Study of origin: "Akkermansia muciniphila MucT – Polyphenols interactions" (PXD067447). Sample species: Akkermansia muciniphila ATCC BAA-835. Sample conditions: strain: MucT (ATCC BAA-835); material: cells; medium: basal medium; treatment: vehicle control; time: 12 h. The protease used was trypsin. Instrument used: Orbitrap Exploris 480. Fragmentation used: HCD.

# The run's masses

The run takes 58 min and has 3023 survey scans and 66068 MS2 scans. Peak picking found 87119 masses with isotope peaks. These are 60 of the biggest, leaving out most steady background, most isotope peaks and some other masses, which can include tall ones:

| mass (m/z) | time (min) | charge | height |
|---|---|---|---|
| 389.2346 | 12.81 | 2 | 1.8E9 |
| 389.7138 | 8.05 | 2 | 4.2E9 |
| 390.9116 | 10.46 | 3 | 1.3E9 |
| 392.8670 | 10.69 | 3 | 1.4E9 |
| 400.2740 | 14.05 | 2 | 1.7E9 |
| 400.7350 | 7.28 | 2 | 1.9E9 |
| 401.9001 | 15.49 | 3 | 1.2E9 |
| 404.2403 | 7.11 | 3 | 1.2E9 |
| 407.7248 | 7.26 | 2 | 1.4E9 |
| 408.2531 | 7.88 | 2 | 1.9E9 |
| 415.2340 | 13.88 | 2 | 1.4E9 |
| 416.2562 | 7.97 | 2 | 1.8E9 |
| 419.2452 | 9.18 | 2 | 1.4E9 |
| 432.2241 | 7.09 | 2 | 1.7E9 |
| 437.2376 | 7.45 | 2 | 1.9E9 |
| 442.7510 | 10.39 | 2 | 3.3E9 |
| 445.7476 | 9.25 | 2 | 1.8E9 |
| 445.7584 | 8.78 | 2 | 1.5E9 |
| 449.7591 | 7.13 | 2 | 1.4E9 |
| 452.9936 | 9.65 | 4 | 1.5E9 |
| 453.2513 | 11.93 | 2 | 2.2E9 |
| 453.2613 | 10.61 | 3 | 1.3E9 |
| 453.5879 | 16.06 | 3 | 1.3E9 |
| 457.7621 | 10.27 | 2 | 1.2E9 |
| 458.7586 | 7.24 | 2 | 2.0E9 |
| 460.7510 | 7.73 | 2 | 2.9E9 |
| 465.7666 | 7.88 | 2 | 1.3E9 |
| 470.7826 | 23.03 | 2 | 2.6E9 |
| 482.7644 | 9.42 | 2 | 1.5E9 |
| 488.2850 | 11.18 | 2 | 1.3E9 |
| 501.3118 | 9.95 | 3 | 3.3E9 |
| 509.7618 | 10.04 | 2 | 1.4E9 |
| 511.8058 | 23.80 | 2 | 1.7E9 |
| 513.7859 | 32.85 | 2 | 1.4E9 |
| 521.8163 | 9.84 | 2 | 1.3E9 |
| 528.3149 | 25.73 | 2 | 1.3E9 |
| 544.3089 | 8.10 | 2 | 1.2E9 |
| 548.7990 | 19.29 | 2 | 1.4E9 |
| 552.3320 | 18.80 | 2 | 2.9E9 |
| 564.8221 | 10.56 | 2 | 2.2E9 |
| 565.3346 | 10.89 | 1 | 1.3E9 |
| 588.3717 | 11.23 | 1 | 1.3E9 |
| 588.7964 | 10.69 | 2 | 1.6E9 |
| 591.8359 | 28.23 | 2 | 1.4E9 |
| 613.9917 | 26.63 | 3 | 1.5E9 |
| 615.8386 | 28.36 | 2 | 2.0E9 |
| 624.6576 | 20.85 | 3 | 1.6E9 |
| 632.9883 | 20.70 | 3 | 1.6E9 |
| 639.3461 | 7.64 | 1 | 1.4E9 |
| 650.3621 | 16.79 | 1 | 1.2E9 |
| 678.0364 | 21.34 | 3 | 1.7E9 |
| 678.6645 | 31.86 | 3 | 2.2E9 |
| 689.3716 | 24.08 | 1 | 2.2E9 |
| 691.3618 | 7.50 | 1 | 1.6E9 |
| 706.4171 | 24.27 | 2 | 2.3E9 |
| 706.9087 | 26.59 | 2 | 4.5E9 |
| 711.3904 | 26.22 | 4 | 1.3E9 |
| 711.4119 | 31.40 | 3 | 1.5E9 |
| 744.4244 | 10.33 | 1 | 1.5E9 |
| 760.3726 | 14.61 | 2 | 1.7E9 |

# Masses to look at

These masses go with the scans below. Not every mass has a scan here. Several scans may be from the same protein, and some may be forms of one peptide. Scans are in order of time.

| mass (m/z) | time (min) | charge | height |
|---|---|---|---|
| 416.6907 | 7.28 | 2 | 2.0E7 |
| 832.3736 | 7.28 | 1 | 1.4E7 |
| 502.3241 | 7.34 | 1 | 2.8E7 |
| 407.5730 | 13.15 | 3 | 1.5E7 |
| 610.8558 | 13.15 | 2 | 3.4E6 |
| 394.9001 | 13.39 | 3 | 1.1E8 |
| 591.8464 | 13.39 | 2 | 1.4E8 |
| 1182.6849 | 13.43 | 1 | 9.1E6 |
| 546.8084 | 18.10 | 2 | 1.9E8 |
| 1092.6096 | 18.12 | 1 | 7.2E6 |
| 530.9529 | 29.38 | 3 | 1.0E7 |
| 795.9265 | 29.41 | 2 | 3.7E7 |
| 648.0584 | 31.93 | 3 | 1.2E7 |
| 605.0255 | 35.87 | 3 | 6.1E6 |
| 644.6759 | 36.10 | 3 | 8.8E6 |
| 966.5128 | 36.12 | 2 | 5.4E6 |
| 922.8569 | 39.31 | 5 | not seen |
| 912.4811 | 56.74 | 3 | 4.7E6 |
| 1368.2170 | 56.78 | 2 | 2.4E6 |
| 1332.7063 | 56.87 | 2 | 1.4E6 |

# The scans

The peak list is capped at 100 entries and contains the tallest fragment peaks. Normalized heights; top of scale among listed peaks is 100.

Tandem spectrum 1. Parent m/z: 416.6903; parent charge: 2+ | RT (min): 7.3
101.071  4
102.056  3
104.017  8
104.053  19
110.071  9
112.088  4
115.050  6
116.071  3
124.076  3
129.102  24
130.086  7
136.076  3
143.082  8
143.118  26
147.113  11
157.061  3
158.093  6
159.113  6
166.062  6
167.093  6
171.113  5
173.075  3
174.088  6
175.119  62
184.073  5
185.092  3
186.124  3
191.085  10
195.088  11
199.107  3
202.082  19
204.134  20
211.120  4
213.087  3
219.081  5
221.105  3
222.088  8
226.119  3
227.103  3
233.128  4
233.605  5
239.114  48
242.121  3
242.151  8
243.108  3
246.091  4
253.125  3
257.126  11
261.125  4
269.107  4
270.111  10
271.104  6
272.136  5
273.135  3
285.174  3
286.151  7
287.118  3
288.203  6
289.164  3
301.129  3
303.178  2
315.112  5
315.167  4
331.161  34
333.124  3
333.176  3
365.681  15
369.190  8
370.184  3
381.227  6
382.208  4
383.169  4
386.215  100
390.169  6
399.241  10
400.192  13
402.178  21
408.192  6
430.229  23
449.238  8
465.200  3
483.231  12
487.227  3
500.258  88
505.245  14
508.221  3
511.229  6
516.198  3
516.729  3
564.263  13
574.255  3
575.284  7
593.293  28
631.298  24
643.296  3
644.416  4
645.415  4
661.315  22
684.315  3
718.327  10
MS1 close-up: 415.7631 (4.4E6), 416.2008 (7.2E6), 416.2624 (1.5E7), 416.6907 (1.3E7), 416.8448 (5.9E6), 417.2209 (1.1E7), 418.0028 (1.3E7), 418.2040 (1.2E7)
Suggested sequence: GGSMNPNR [very strong]
From: Sulfatase (Amuc_1755, B2UML7)
Ion assignments:
104.05 → imm(M)
112.09 → imm(R-NH3)
115.05 → b2
158.09 → y1-NH3
174.09 → a3
175.12 → y1
184.07 → b3-H2O
202.08 → b3
242.12 → y4-NH3++
272.14 → y2-NH3
289.16 → y2
315.11 → b4-H2O
333.12 → b4
369.19 → y3-NH3
386.22 → y3
483.23 → y4-NH3
500.26 → y4
631.30 → y5
718.33 → y6

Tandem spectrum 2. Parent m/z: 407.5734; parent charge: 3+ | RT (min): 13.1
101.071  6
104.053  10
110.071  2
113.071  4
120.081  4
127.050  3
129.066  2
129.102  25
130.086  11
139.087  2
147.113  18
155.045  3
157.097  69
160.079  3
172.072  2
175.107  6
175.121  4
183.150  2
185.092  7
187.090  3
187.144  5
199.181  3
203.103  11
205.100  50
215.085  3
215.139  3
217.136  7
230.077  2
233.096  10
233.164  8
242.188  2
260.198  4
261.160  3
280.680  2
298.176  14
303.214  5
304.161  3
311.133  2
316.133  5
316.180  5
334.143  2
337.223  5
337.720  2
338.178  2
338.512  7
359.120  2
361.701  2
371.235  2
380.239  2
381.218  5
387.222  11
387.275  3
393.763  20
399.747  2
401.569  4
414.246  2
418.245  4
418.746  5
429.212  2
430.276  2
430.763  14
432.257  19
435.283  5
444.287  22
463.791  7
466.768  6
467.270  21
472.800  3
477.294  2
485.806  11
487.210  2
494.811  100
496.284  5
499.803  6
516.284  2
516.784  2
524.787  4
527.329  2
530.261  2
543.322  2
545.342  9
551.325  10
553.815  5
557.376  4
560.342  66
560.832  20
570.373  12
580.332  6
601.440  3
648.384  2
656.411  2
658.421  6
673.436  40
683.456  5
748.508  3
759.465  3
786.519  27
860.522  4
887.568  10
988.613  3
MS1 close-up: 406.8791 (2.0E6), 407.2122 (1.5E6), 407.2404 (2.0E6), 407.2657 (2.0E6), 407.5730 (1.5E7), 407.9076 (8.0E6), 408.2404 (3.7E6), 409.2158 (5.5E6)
Suggested sequence: TMTTLLKERK [very strong]
From: Sulfatase (Amuc_1755, B2UML7)
Ion assignments:
104.05 → imm(M)
129.10 → y1-H2O
130.09 → y1-NH3
147.11 → y1
175.11 → TT-CO internal
185.09 → TT-H2O internal
187.14 → TL-CO internal
203.10 → TT internal
205.10 → a2
215.09 → b2-H2O
215.14 → TL internal
233.10 → b2
242.19 → LK internal
280.68 → y4++
303.21 → y2
316.13 → b3-H2O
334.14 → b3
337.22 → y5++
393.76 → y6++
401.57 → p-H2O+++
414.25 → y3-H2O
432.26 → y3
435.28 → y7-H2O++
444.29 → y7++
485.81 → y8-H2O++
494.81 → y8++
527.33 → LKER internal
530.26 → b5-H2O
543.32 → y4-NH3
551.33 → y9-H2O++
656.41 → y5-NH3
673.44 → y5
786.52 → y6
887.57 → y7
988.61 → y8

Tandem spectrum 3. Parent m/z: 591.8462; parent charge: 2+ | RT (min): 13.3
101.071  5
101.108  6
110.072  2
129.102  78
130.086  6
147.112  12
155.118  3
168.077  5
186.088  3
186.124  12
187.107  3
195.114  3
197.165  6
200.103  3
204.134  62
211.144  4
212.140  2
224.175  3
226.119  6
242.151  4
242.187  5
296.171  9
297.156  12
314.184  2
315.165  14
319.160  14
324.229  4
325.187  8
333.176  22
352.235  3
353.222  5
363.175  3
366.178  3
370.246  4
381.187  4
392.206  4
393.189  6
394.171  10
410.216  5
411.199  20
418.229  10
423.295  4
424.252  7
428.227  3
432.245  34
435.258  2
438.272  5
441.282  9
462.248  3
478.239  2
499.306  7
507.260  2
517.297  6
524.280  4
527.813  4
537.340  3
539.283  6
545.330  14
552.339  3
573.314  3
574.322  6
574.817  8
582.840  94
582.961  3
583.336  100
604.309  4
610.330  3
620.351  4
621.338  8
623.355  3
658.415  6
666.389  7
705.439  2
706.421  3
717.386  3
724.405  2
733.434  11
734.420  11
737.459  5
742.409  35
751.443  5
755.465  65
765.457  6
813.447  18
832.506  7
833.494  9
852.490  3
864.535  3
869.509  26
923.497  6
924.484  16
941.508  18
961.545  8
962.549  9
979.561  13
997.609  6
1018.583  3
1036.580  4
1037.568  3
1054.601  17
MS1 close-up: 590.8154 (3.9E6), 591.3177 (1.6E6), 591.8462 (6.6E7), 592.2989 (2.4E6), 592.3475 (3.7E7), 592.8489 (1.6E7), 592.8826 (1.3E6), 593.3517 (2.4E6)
Suggested sequence: KIQAPQVVDGK [very strong]
From: Sulfatase (Amuc_1755, B2UML7)
Ion assignments:
101.07 → imm(Q)
101.11 → a1
129.10 → y1-H2O
130.09 → y1-NH3
147.11 → y1
186.12 → y2-H2O
187.11 → y2-NH3
200.10 → QA internal
204.13 → y2
224.18 → b2-H2O
226.12 → PQ internal
242.15 → IQ internal
242.19 → b2
297.16 → QAP internal
319.16 → y3
325.19 → b6-NH3++
352.24 → b3-H2O
353.22 → b3-NH3
370.25 → b3
418.23 → y4
424.25 → b4-NH3
441.28 → b4
462.25 → y9-H2O++
517.30 → y5
539.28 → PQVVD internal
582.84 → p-H2O++
583.34 → p-NH3++
666.39 → b6
724.41 → y7-H2O
742.41 → y7
765.46 → b7
813.45 → y8
864.54 → b8
923.50 → y9-H2O
924.48 → y9-NH3
941.51 → y9
961.55 → b9-H2O
962.55 → b9-H2O isotope
979.56 → b9
1018.58 → b10-H2O
1036.58 → b10
1037.57 → y10-NH3
1054.60 → y10
Apparently also in the isolation window: QGKNPLIVEGK/2 at m/z 591.85, with b2 186.09, b3 314.18, y3 333.18, b4 428.23, y4 432.25, y5 545.33, y6 658.42, b7 751.44, y7 755.47, y8 869.51, y9 997.61

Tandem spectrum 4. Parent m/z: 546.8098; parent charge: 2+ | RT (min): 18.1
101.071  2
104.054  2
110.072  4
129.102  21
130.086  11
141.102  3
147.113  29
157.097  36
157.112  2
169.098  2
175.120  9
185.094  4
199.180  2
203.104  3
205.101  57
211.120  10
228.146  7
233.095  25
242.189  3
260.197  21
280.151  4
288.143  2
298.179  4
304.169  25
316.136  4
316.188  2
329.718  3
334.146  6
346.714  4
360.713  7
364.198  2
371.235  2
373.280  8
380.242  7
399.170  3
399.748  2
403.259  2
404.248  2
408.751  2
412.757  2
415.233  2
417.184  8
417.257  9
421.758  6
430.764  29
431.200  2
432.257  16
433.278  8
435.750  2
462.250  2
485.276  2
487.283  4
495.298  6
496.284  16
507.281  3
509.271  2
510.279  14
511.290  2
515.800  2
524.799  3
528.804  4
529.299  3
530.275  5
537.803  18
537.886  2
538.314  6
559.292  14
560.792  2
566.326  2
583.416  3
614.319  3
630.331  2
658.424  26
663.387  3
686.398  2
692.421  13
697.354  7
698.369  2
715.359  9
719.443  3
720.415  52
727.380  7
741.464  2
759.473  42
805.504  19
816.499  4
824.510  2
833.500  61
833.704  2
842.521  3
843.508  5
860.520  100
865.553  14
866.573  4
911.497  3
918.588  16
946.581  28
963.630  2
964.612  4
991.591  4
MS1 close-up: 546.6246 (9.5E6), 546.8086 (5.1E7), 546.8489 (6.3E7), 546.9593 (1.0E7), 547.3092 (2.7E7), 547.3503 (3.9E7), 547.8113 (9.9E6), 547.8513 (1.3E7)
Compared with scan 2, this peptide measures about 128.09 Da lighter. The peaks in common include that scan's b2 and b3. Moved by the same mass, divided by the ion's charge: scan 2's y2 to 175.12 (y1 here), y6 to 658.42 (y5 here), y6++ to 329.72 (y5++ here), y7 to 759.47 (y6 here), y7++ to 380.24 (y6++ here).
Suggested sequence: TMTTLLKER [very strong]
From: Sulfatase (Amuc_1755, B2UML7)
Ion assignments:
104.05 → imm(M)
175.12 → y1
205.10 → a2
233.10 → b2
316.14 → b3-H2O
316.19 → TTL internal
329.72 → y5++
334.15 → b3
371.24 → y6-H2O++
380.24 → y6++
415.23 → y3-NH3
417.18 → b4-H2O
421.76 → y7-H2O++
430.76 → y7++
432.26 → y3
487.28 → y8-H2O++
496.28 → y8++
537.80 → p-H2O++
658.42 → y5
741.46 → y6-H2O
759.47 → y6
860.52 → y7
Apparently also in the isolation window: ARPGGAPILLK/2 at m/z 546.85, with y1 147.11, b2 228.15, y2 260.20, y3 373.28, b6 510.28, y5 583.42, b8 720.42, b9 833.50, y9 865.55, b10 946.58

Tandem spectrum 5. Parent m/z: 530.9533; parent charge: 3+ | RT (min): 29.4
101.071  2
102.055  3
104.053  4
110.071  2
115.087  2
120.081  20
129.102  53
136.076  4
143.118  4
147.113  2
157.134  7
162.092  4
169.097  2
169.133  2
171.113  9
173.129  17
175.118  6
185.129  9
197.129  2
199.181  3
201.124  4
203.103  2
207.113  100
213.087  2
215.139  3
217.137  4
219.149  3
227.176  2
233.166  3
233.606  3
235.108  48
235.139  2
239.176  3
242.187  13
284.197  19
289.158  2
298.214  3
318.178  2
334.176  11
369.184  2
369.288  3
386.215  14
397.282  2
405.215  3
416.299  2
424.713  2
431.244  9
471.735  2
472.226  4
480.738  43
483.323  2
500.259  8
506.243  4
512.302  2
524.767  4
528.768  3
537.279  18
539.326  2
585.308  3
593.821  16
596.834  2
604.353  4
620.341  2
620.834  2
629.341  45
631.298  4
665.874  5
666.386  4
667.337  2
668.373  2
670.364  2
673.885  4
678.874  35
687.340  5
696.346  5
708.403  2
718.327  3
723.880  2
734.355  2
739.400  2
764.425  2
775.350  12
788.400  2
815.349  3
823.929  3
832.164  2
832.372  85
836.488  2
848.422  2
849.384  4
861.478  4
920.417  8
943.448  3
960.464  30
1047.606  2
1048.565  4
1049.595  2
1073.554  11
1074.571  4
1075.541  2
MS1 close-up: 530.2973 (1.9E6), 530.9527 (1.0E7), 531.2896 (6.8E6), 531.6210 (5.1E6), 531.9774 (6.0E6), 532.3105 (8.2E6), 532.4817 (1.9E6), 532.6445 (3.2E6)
Against scan 1, this peptide measures about 758.47 Da heavier. The peaks in common include that scan's y1, y3, y4, y5 and y6.
Suggested sequence: SFVALLKGGSMNPNR [very strong]
From: Sulfatase (Amuc_1755, B2UML7)
Ion assignments:
104.05 → imm(M)
120.08 → imm(F)
143.12 → VA-CO internal
157.13 → AL-CO internal
171.11 → VA internal
175.12 → y1
185.13 → AL internal
199.18 → LL-CO internal
207.11 → a2
227.18 → LL internal
235.11 → b2
242.19 → LK internal
284.20 → VAL internal
298.21 → ALL internal
334.18 → b3
369.18 → y3-NH3
386.22 → y3
397.28 → VALL internal
405.22 → b4
471.74 → y9-H2O++
472.23 → y9-NH3++
480.74 → y9++
500.26 → y4
528.77 → y10-NH3++
537.28 → y10++
585.31 → y11-NH3++
593.82 → y11++
629.34 → y12++
631.30 → y5
670.36 → y13-NH3++
678.87 → y13++
718.33 → y6
775.35 → y7
815.35 → y8-NH3
832.37 → y8
943.45 → y9-NH3
960.46 → y9
1073.55 → y10
1074.57 → b11-NH3

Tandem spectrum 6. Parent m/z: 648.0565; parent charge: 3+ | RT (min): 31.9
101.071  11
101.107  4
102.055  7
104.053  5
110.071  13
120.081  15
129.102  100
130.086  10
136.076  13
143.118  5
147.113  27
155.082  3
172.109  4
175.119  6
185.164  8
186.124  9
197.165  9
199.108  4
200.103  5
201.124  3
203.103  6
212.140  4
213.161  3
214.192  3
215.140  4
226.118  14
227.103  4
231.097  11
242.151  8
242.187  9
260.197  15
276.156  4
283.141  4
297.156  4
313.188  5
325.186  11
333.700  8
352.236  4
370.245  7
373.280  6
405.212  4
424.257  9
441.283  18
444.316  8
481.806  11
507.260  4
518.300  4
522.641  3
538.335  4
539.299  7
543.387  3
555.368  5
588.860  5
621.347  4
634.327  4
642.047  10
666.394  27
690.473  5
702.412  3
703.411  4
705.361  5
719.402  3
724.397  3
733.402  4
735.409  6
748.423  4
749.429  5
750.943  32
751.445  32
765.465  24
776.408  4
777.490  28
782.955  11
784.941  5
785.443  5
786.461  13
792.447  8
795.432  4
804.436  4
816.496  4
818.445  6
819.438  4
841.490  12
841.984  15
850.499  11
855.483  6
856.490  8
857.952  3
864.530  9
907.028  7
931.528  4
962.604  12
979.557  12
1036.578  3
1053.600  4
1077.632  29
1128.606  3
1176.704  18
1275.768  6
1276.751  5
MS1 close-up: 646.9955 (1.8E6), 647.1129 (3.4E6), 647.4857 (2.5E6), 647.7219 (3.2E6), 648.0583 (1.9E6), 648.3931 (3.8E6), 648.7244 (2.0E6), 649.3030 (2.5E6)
Suggested sequence: KIQAPQVVDGKSFVALLK isolated at M+1 [very strong]
From: Sulfatase (Amuc_1755, B2UML7)
Ion assignments:
101.07 → imm(Q)
101.11 → a1
120.08 → imm(F)
129.10 → y1-H2O
130.09 → y1-NH3
147.11 → y1
172.11 → QA-CO internal
186.12 → GK internal
200.10 → QA internal
212.14 → b4-H2O++
214.19 → a2
226.12 → PQ internal
242.15 → IQ internal
242.19 → b2
260.20 → y2
297.16 → QAP internal
313.19 → IQA internal
325.19 → b6-NH3++
333.70 → b6++
352.24 → b3-H2O
370.25 → b3
373.28 → y3
405.21 → SFVA internal
424.26 → b4-NH3
441.28 → b4
444.32 → y4
481.81 → y9++
538.34 → b5
543.39 → y5
588.86 → y11++
642.05 → p-NH3+++
666.39 → b6
702.41 → y13++
749.43 → b14++
750.94 → y14++
751.45 → y14++ isotope
765.47 → b7
777.49 → y7
784.94 → b15++
785.44 → b15++ isotope
786.46 → y15++
841.49 → b16++
841.98 → y16-NH3++
850.50 → y16++
864.53 → b8
907.03 → y17++
962.60 → y9
979.56 → b9
1036.58 → b10
1077.63 → y10
1176.70 → y11
1275.77 → y12

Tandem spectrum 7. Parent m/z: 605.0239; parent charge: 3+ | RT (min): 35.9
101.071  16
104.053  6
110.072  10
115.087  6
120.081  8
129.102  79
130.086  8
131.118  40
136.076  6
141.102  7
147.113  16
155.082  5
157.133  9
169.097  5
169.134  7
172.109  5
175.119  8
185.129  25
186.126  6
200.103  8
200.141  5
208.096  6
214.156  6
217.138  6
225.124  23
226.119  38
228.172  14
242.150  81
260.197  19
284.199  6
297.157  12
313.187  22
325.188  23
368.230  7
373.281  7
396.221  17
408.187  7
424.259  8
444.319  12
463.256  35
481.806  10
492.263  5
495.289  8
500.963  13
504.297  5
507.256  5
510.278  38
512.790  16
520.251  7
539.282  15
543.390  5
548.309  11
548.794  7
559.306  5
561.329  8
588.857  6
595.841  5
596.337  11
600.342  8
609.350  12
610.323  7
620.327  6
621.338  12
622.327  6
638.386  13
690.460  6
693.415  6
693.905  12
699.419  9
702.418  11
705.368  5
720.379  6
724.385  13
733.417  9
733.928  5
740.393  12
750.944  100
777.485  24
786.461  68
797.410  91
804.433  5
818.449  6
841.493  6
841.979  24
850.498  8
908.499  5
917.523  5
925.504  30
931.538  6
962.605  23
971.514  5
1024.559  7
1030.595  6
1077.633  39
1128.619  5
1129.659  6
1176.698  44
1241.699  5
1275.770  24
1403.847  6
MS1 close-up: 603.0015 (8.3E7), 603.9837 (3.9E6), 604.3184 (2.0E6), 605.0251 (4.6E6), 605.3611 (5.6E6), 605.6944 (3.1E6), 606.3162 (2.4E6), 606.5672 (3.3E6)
Suggested sequence: IQAPQVVDGKSFVALLK [very strong]
From: Sulfatase (Amuc_1755, B2UML7)
Ion assignments:
101.07 → imm(Q)
120.08 → imm(F)
129.10 → y1-H2O
130.09 → y1-NH3
141.10 → AP-CO internal
147.11 → y1
157.13 → AL-CO internal
169.10 → AP internal
172.11 → QA-CO internal
185.13 → AL internal
186.13 → GK internal
200.10 → QA internal
214.16 → a2
225.12 → b2-NH3
226.12 → PQ internal
242.15 → b2
260.20 → y2
284.20 → VAL internal
297.16 → QAP internal
313.19 → b3
325.19 → PQV internal
373.28 → y3
424.26 → PQVV internal
444.32 → y4
481.81 → y9++
500.96 → y14+++
510.28 → b10-NH3++
539.28 → PQVVD internal
543.39 → y5
588.86 → y11++
638.39 → y12++
690.46 → y6
693.42 → y13-H2O++
693.91 → y13-NH3++
702.42 → y13++
750.94 → y14++
777.49 → y7
786.46 → y15++
841.49 → y16-H2O++
841.98 → y16-NH3++
850.50 → y16++
962.61 → y9
1077.63 → y10
1176.70 → y11
1275.77 → y12
1403.85 → y13

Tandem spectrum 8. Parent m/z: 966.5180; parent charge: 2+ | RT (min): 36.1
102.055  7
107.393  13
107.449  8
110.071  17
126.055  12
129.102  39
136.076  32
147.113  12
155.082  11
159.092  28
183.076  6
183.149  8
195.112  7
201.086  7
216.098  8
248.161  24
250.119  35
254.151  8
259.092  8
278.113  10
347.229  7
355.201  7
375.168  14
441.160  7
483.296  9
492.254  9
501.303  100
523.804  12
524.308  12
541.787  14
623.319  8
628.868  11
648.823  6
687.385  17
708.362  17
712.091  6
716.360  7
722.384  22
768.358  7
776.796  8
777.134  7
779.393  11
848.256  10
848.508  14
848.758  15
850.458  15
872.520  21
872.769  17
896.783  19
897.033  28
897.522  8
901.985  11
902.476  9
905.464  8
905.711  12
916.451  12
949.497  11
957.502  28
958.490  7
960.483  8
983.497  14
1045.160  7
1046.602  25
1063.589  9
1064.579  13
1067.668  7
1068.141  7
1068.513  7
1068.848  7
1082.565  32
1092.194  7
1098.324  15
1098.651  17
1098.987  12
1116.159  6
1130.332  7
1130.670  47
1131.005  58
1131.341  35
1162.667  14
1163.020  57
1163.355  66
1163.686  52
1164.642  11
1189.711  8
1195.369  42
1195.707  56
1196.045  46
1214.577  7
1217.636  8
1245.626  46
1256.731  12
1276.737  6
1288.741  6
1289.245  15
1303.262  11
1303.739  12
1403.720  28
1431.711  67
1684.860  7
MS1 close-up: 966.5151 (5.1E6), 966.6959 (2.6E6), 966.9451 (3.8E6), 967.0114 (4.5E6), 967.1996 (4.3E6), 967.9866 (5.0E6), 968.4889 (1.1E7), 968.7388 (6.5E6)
Suggested sequence: EGGIREPMIVYWPGVTK [strong]
From: Sulfatase (Amuc_1755, B2UML7)
Ion assignments:
102.06 → a1
129.10 → y1-H2O
136.08 → imm(Y)
147.11 → y1
159.09 → imm(W)
216.10 → a3
248.16 → y2
254.15 → PGV internal
347.23 → y3
483.30 → y5-H2O
492.25 → b9++
501.30 → y5
541.79 → b10++
623.32 → b11++
687.39 → y6
716.36 → b12++
901.99 → y16++
957.50 → p-H2O++
983.50 → b9
1082.57 → b10
1217.64 → a11
1245.63 → b11
1403.72 → a12
1431.71 → b12
1684.86 → b15

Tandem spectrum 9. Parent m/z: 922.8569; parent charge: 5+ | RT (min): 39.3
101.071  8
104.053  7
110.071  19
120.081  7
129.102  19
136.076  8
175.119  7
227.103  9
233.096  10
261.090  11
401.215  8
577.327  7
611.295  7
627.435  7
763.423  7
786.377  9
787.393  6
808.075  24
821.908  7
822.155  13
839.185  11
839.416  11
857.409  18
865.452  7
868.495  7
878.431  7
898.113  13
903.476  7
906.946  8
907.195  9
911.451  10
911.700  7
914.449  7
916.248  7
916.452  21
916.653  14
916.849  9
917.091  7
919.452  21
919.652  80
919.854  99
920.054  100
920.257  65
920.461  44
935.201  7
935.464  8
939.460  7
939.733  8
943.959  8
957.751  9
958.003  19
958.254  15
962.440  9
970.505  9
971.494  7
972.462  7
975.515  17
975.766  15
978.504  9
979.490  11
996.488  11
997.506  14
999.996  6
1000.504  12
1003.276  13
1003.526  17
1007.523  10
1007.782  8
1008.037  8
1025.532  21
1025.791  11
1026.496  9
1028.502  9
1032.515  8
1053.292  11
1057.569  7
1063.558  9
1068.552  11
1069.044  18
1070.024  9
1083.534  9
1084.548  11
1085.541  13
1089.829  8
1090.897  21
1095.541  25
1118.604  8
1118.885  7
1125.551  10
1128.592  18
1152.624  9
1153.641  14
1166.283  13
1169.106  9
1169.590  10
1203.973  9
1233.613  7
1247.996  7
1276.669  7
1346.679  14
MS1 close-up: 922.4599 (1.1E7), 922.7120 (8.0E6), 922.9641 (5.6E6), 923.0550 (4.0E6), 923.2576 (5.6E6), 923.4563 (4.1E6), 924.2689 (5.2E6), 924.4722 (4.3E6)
Suggested sequence: QGDWKLIYWHPDQKFELFNLKEDISEEHNLAEQQPER [strong]
From: Sulfatase (Amuc_1755, B2UML7)
Ion assignments:
101.07 → a1
110.07 → imm(H)
120.08 → imm(F)
136.08 → imm(Y)
175.12 → y1
401.22 → y3
611.30 → y10++
786.38 → y6
839.42 → y7-H2O
857.41 → y7
919.45 → p-NH3^5
919.65 → p-NH3^5 isotope
919.85 → p-NH3^5 2nd isotope
920.05 → p-NH3^5 3rd isotope
939.46 → b22+++
962.44 → y16++
970.51 → y8
1026.50 → y17++
1084.55 → y9

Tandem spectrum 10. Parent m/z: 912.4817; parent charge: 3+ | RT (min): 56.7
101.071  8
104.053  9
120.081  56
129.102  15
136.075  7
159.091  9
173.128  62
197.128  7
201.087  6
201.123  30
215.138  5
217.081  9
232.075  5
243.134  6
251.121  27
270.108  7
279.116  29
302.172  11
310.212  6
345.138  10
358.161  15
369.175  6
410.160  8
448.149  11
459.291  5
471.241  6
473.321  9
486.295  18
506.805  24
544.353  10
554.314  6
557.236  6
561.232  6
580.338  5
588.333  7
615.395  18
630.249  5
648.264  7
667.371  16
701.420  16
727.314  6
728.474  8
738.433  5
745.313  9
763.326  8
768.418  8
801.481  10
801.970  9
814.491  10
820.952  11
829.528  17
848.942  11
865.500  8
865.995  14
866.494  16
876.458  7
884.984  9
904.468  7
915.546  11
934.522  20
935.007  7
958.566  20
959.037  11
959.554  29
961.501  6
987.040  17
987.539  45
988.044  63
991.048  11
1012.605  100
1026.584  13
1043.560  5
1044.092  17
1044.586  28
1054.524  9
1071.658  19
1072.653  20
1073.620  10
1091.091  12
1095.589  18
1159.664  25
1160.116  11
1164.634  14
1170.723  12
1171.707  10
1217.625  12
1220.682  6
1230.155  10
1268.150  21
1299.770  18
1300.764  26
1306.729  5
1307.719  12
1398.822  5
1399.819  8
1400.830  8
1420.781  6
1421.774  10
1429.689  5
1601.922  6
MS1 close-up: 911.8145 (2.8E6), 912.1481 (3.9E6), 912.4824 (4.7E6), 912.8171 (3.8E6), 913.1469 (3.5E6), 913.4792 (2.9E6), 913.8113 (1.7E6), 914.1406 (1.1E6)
Suggested sequence: AESVC[+71.0371]TTPVIIEDFFPTILEIAGAK [moderate]
From: Sulfatase (Amuc_1755, B2UML7), if the peptide is right
Ion assignments:
120.08 → imm(F)
129.10 → y1-H2O
201.09 → b2
201.12 → y2-NH3
270.11 → b3-H2O
310.21 → PVI internal
358.16 → IED internal
369.18 → b4-H2O
459.29 → y5
471.24 → IIED internal
506.81 → y10++
554.31 → PTILE internal
561.23 → b5
580.34 → y11++
588.33 → y6
701.42 → y7
745.31 → b7-H2O
763.33 → b7
814.49 → y8
915.55 → y9
987.04 → y18++
1012.61 → y10
1054.52 → b10-H2O
1159.66 → y11
1268.15 → y23++
1306.73 → y12
1421.77 → y13
1429.69 → b13

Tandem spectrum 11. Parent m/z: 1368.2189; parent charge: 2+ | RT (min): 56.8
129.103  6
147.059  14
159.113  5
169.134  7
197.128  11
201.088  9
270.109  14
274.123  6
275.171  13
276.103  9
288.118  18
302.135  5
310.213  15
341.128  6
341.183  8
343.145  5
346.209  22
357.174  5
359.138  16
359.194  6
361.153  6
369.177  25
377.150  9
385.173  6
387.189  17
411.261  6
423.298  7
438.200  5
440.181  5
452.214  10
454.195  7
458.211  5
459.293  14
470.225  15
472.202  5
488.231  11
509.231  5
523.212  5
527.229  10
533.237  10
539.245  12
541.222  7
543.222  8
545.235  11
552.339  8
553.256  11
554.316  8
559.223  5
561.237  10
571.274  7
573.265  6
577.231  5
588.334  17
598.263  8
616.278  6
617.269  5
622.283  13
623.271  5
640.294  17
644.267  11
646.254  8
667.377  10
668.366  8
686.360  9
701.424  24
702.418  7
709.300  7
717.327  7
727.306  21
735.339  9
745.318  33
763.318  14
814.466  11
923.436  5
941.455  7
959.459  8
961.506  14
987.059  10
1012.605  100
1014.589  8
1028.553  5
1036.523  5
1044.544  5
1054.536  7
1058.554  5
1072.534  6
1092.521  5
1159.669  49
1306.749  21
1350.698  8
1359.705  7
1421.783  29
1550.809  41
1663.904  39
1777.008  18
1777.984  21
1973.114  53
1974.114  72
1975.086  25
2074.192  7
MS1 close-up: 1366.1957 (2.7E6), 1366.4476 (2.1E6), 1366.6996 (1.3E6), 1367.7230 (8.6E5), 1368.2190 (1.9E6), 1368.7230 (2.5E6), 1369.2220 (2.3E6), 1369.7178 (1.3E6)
Suggested sequence: AESVC[+71.0371]TTPVIIEDFFPTILEIAGAK [strong]
From: Sulfatase (Amuc_1755, B2UML7)
Ion assignments:
129.10 → y1-H2O
169.13 → PV-CO internal
197.13 → PV internal
201.09 → b2
270.11 → b3-H2O
274.12 → VC[+71.0371] internal
275.17 → y3
276.10 → C[+71.0371]T internal
288.12 → b3
310.21 → PVI internal
343.15 → SVC[+71.0371]-H2O internal
346.21 → y4
359.14 → C[+71.0371]TT-H2O internal
359.19 → a4
361.15 → SVC[+71.0371] internal
369.18 → b4-H2O
377.15 → C[+71.0371]TT internal
387.19 → b4
411.26 → TPVI internal
423.30 → PVII internal
459.29 → y5
533.24 → a5
543.22 → b5-H2O
552.34 → PVIIE internal
561.24 → b5
588.33 → y6
644.27 → b6-H2O
701.42 → y7
735.34 → a7
745.32 → b7-H2O
763.32 → b7
941.46 → b9-H2O
959.46 → b9
987.06 → y18++
1012.61 → y10
1028.55 → y19-H2O++
1044.54 → a10
1054.54 → b10-H2O
1072.53 → b10
1159.67 → y11
1306.75 → y12
1359.71 → p-NH3++
1421.78 → y13
1550.81 → y14
1663.90 → y15
1777.01 → y16
1973.11 → y18
1974.11 → y18 isotope

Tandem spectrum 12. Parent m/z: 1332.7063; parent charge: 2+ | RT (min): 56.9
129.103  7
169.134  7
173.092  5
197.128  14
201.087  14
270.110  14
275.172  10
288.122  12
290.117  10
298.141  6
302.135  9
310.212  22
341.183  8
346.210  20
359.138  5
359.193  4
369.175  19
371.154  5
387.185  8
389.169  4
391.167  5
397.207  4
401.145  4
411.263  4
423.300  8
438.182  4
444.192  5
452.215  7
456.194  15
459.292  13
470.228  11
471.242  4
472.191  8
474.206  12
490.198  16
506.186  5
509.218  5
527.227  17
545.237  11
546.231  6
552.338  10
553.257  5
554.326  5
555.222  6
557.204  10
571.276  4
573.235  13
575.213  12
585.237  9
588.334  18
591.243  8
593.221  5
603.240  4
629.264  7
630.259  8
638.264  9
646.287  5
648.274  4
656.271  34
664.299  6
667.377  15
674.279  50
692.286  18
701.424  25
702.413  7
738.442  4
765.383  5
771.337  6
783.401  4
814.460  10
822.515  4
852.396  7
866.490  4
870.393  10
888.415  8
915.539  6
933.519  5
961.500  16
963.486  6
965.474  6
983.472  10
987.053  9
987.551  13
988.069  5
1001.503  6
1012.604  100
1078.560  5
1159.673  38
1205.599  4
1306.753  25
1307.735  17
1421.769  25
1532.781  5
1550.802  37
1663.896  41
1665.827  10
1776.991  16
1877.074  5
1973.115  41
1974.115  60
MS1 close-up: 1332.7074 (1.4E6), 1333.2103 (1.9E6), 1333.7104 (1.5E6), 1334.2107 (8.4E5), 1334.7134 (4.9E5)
Against scan 11, the neutral mass is about 71.03 Da lighter. Recurring here: that scan's y11, y12, y13, y14, y15, y16, y18 and y18++. Shifted by that mass: scan 11's b7 to 692.29, b9 to 888.42, b10 to 1001.50.
Suggested sequence: AESVCTTPVIIEDFFPTILEIAGAK [strong]
From: Sulfatase (Amuc_1755, B2UML7)
Ion assignments:
129.10 → y1-H2O
169.13 → PV-CO internal
173.09 → a2
197.13 → PV internal
201.09 → b2
270.11 → b3-H2O
275.17 → y3
288.12 → b3
290.12 → SVC internal
310.21 → PVI internal
346.21 → y4
359.19 → a4
369.18 → b4-H2O
387.19 → b4
391.17 → SVCT internal
411.26 → TPVI internal
423.30 → PVII internal
459.29 → y5
471.24 → IIED internal
472.19 → b5-H2O
490.20 → b5
552.34 → PVIIE internal
573.24 → b6-H2O
588.33 → y6
591.24 → b6
664.30 → a7
674.28 → b7-H2O
692.29 → b7
701.42 → y7
771.34 → b8-H2O
870.39 → b9-H2O
888.42 → b9
915.54 → y9
983.47 → b10-H2O
987.05 → y18++
987.55 → y18++ isotope
1001.50 → b10
1012.60 → y10
1159.67 → y11
1306.75 → y12
1421.77 → y13
1532.78 → y14-H2O
1550.80 → y14
1663.90 → y15
1776.99 → y16
1973.12 → y18
1974.12 → y18 isotope

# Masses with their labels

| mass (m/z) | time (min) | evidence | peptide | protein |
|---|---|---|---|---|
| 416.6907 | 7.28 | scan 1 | GGSMNPNR | Sulfatase (B2UML7) |
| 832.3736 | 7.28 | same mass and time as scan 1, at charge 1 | GGSMNPNR | Sulfatase (B2UML7) |
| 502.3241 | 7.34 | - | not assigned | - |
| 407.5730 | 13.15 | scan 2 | TMTTLLKERK | Sulfatase (B2UML7) |
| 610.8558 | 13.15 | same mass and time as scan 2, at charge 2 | TMTTLLKERK | Sulfatase (B2UML7) |
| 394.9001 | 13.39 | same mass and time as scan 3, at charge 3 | KIQAPQVVDGK | Sulfatase (B2UML7) |
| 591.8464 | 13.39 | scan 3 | KIQAPQVVDGK | Sulfatase (B2UML7) |
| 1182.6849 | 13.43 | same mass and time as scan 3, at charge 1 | KIQAPQVVDGK | Sulfatase (B2UML7) |
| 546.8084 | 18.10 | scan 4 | TMTTLLKER | Sulfatase (B2UML7) |
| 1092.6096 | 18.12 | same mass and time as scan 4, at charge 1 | TMTTLLKER | Sulfatase (B2UML7) |
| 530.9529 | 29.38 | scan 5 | SFVALLKGGSMNPNR | Sulfatase (B2UML7) |
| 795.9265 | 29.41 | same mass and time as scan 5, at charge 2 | SFVALLKGGSMNPNR | Sulfatase (B2UML7) |
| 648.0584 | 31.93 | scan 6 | KIQAPQVVDGKSFVALLK isolated at M+1 | Sulfatase (B2UML7) |
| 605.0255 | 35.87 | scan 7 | IQAPQVVDGKSFVALLK | Sulfatase (B2UML7) |
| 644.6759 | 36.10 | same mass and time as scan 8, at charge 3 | EGGIREPMIVYWPGVTK | Sulfatase (B2UML7) |
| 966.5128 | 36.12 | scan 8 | EGGIREPMIVYWPGVTK | Sulfatase (B2UML7) |
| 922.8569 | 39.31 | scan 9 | QGDWKLIYWHPDQKFELFNLKEDISEEHNLAEQQPER | Sulfatase (B2UML7) |
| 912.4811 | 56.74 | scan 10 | AESVC[+71.0371]TTPVIIEDFFPTILEIAGAK (uncertain) | Sulfatase (B2UML7), if the peptide is right |
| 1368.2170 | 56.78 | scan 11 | AESVC[+71.0371]TTPVIIEDFFPTILEIAGAK | Sulfatase (B2UML7) |
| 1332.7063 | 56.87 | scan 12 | AESVCTTPVIIEDFFPTILEIAGAK | Sulfatase (B2UML7) |

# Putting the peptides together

- Scans 1, 2, 3, 4, 5, 6, 7, 8, 9, 11 and 12: 10 peptides of Sulfatase (Amuc_1755, B2UML7). These scans cover residues 385-452, 480-516 and 523-532 of its 562 residues. Scan 10 may belong here too.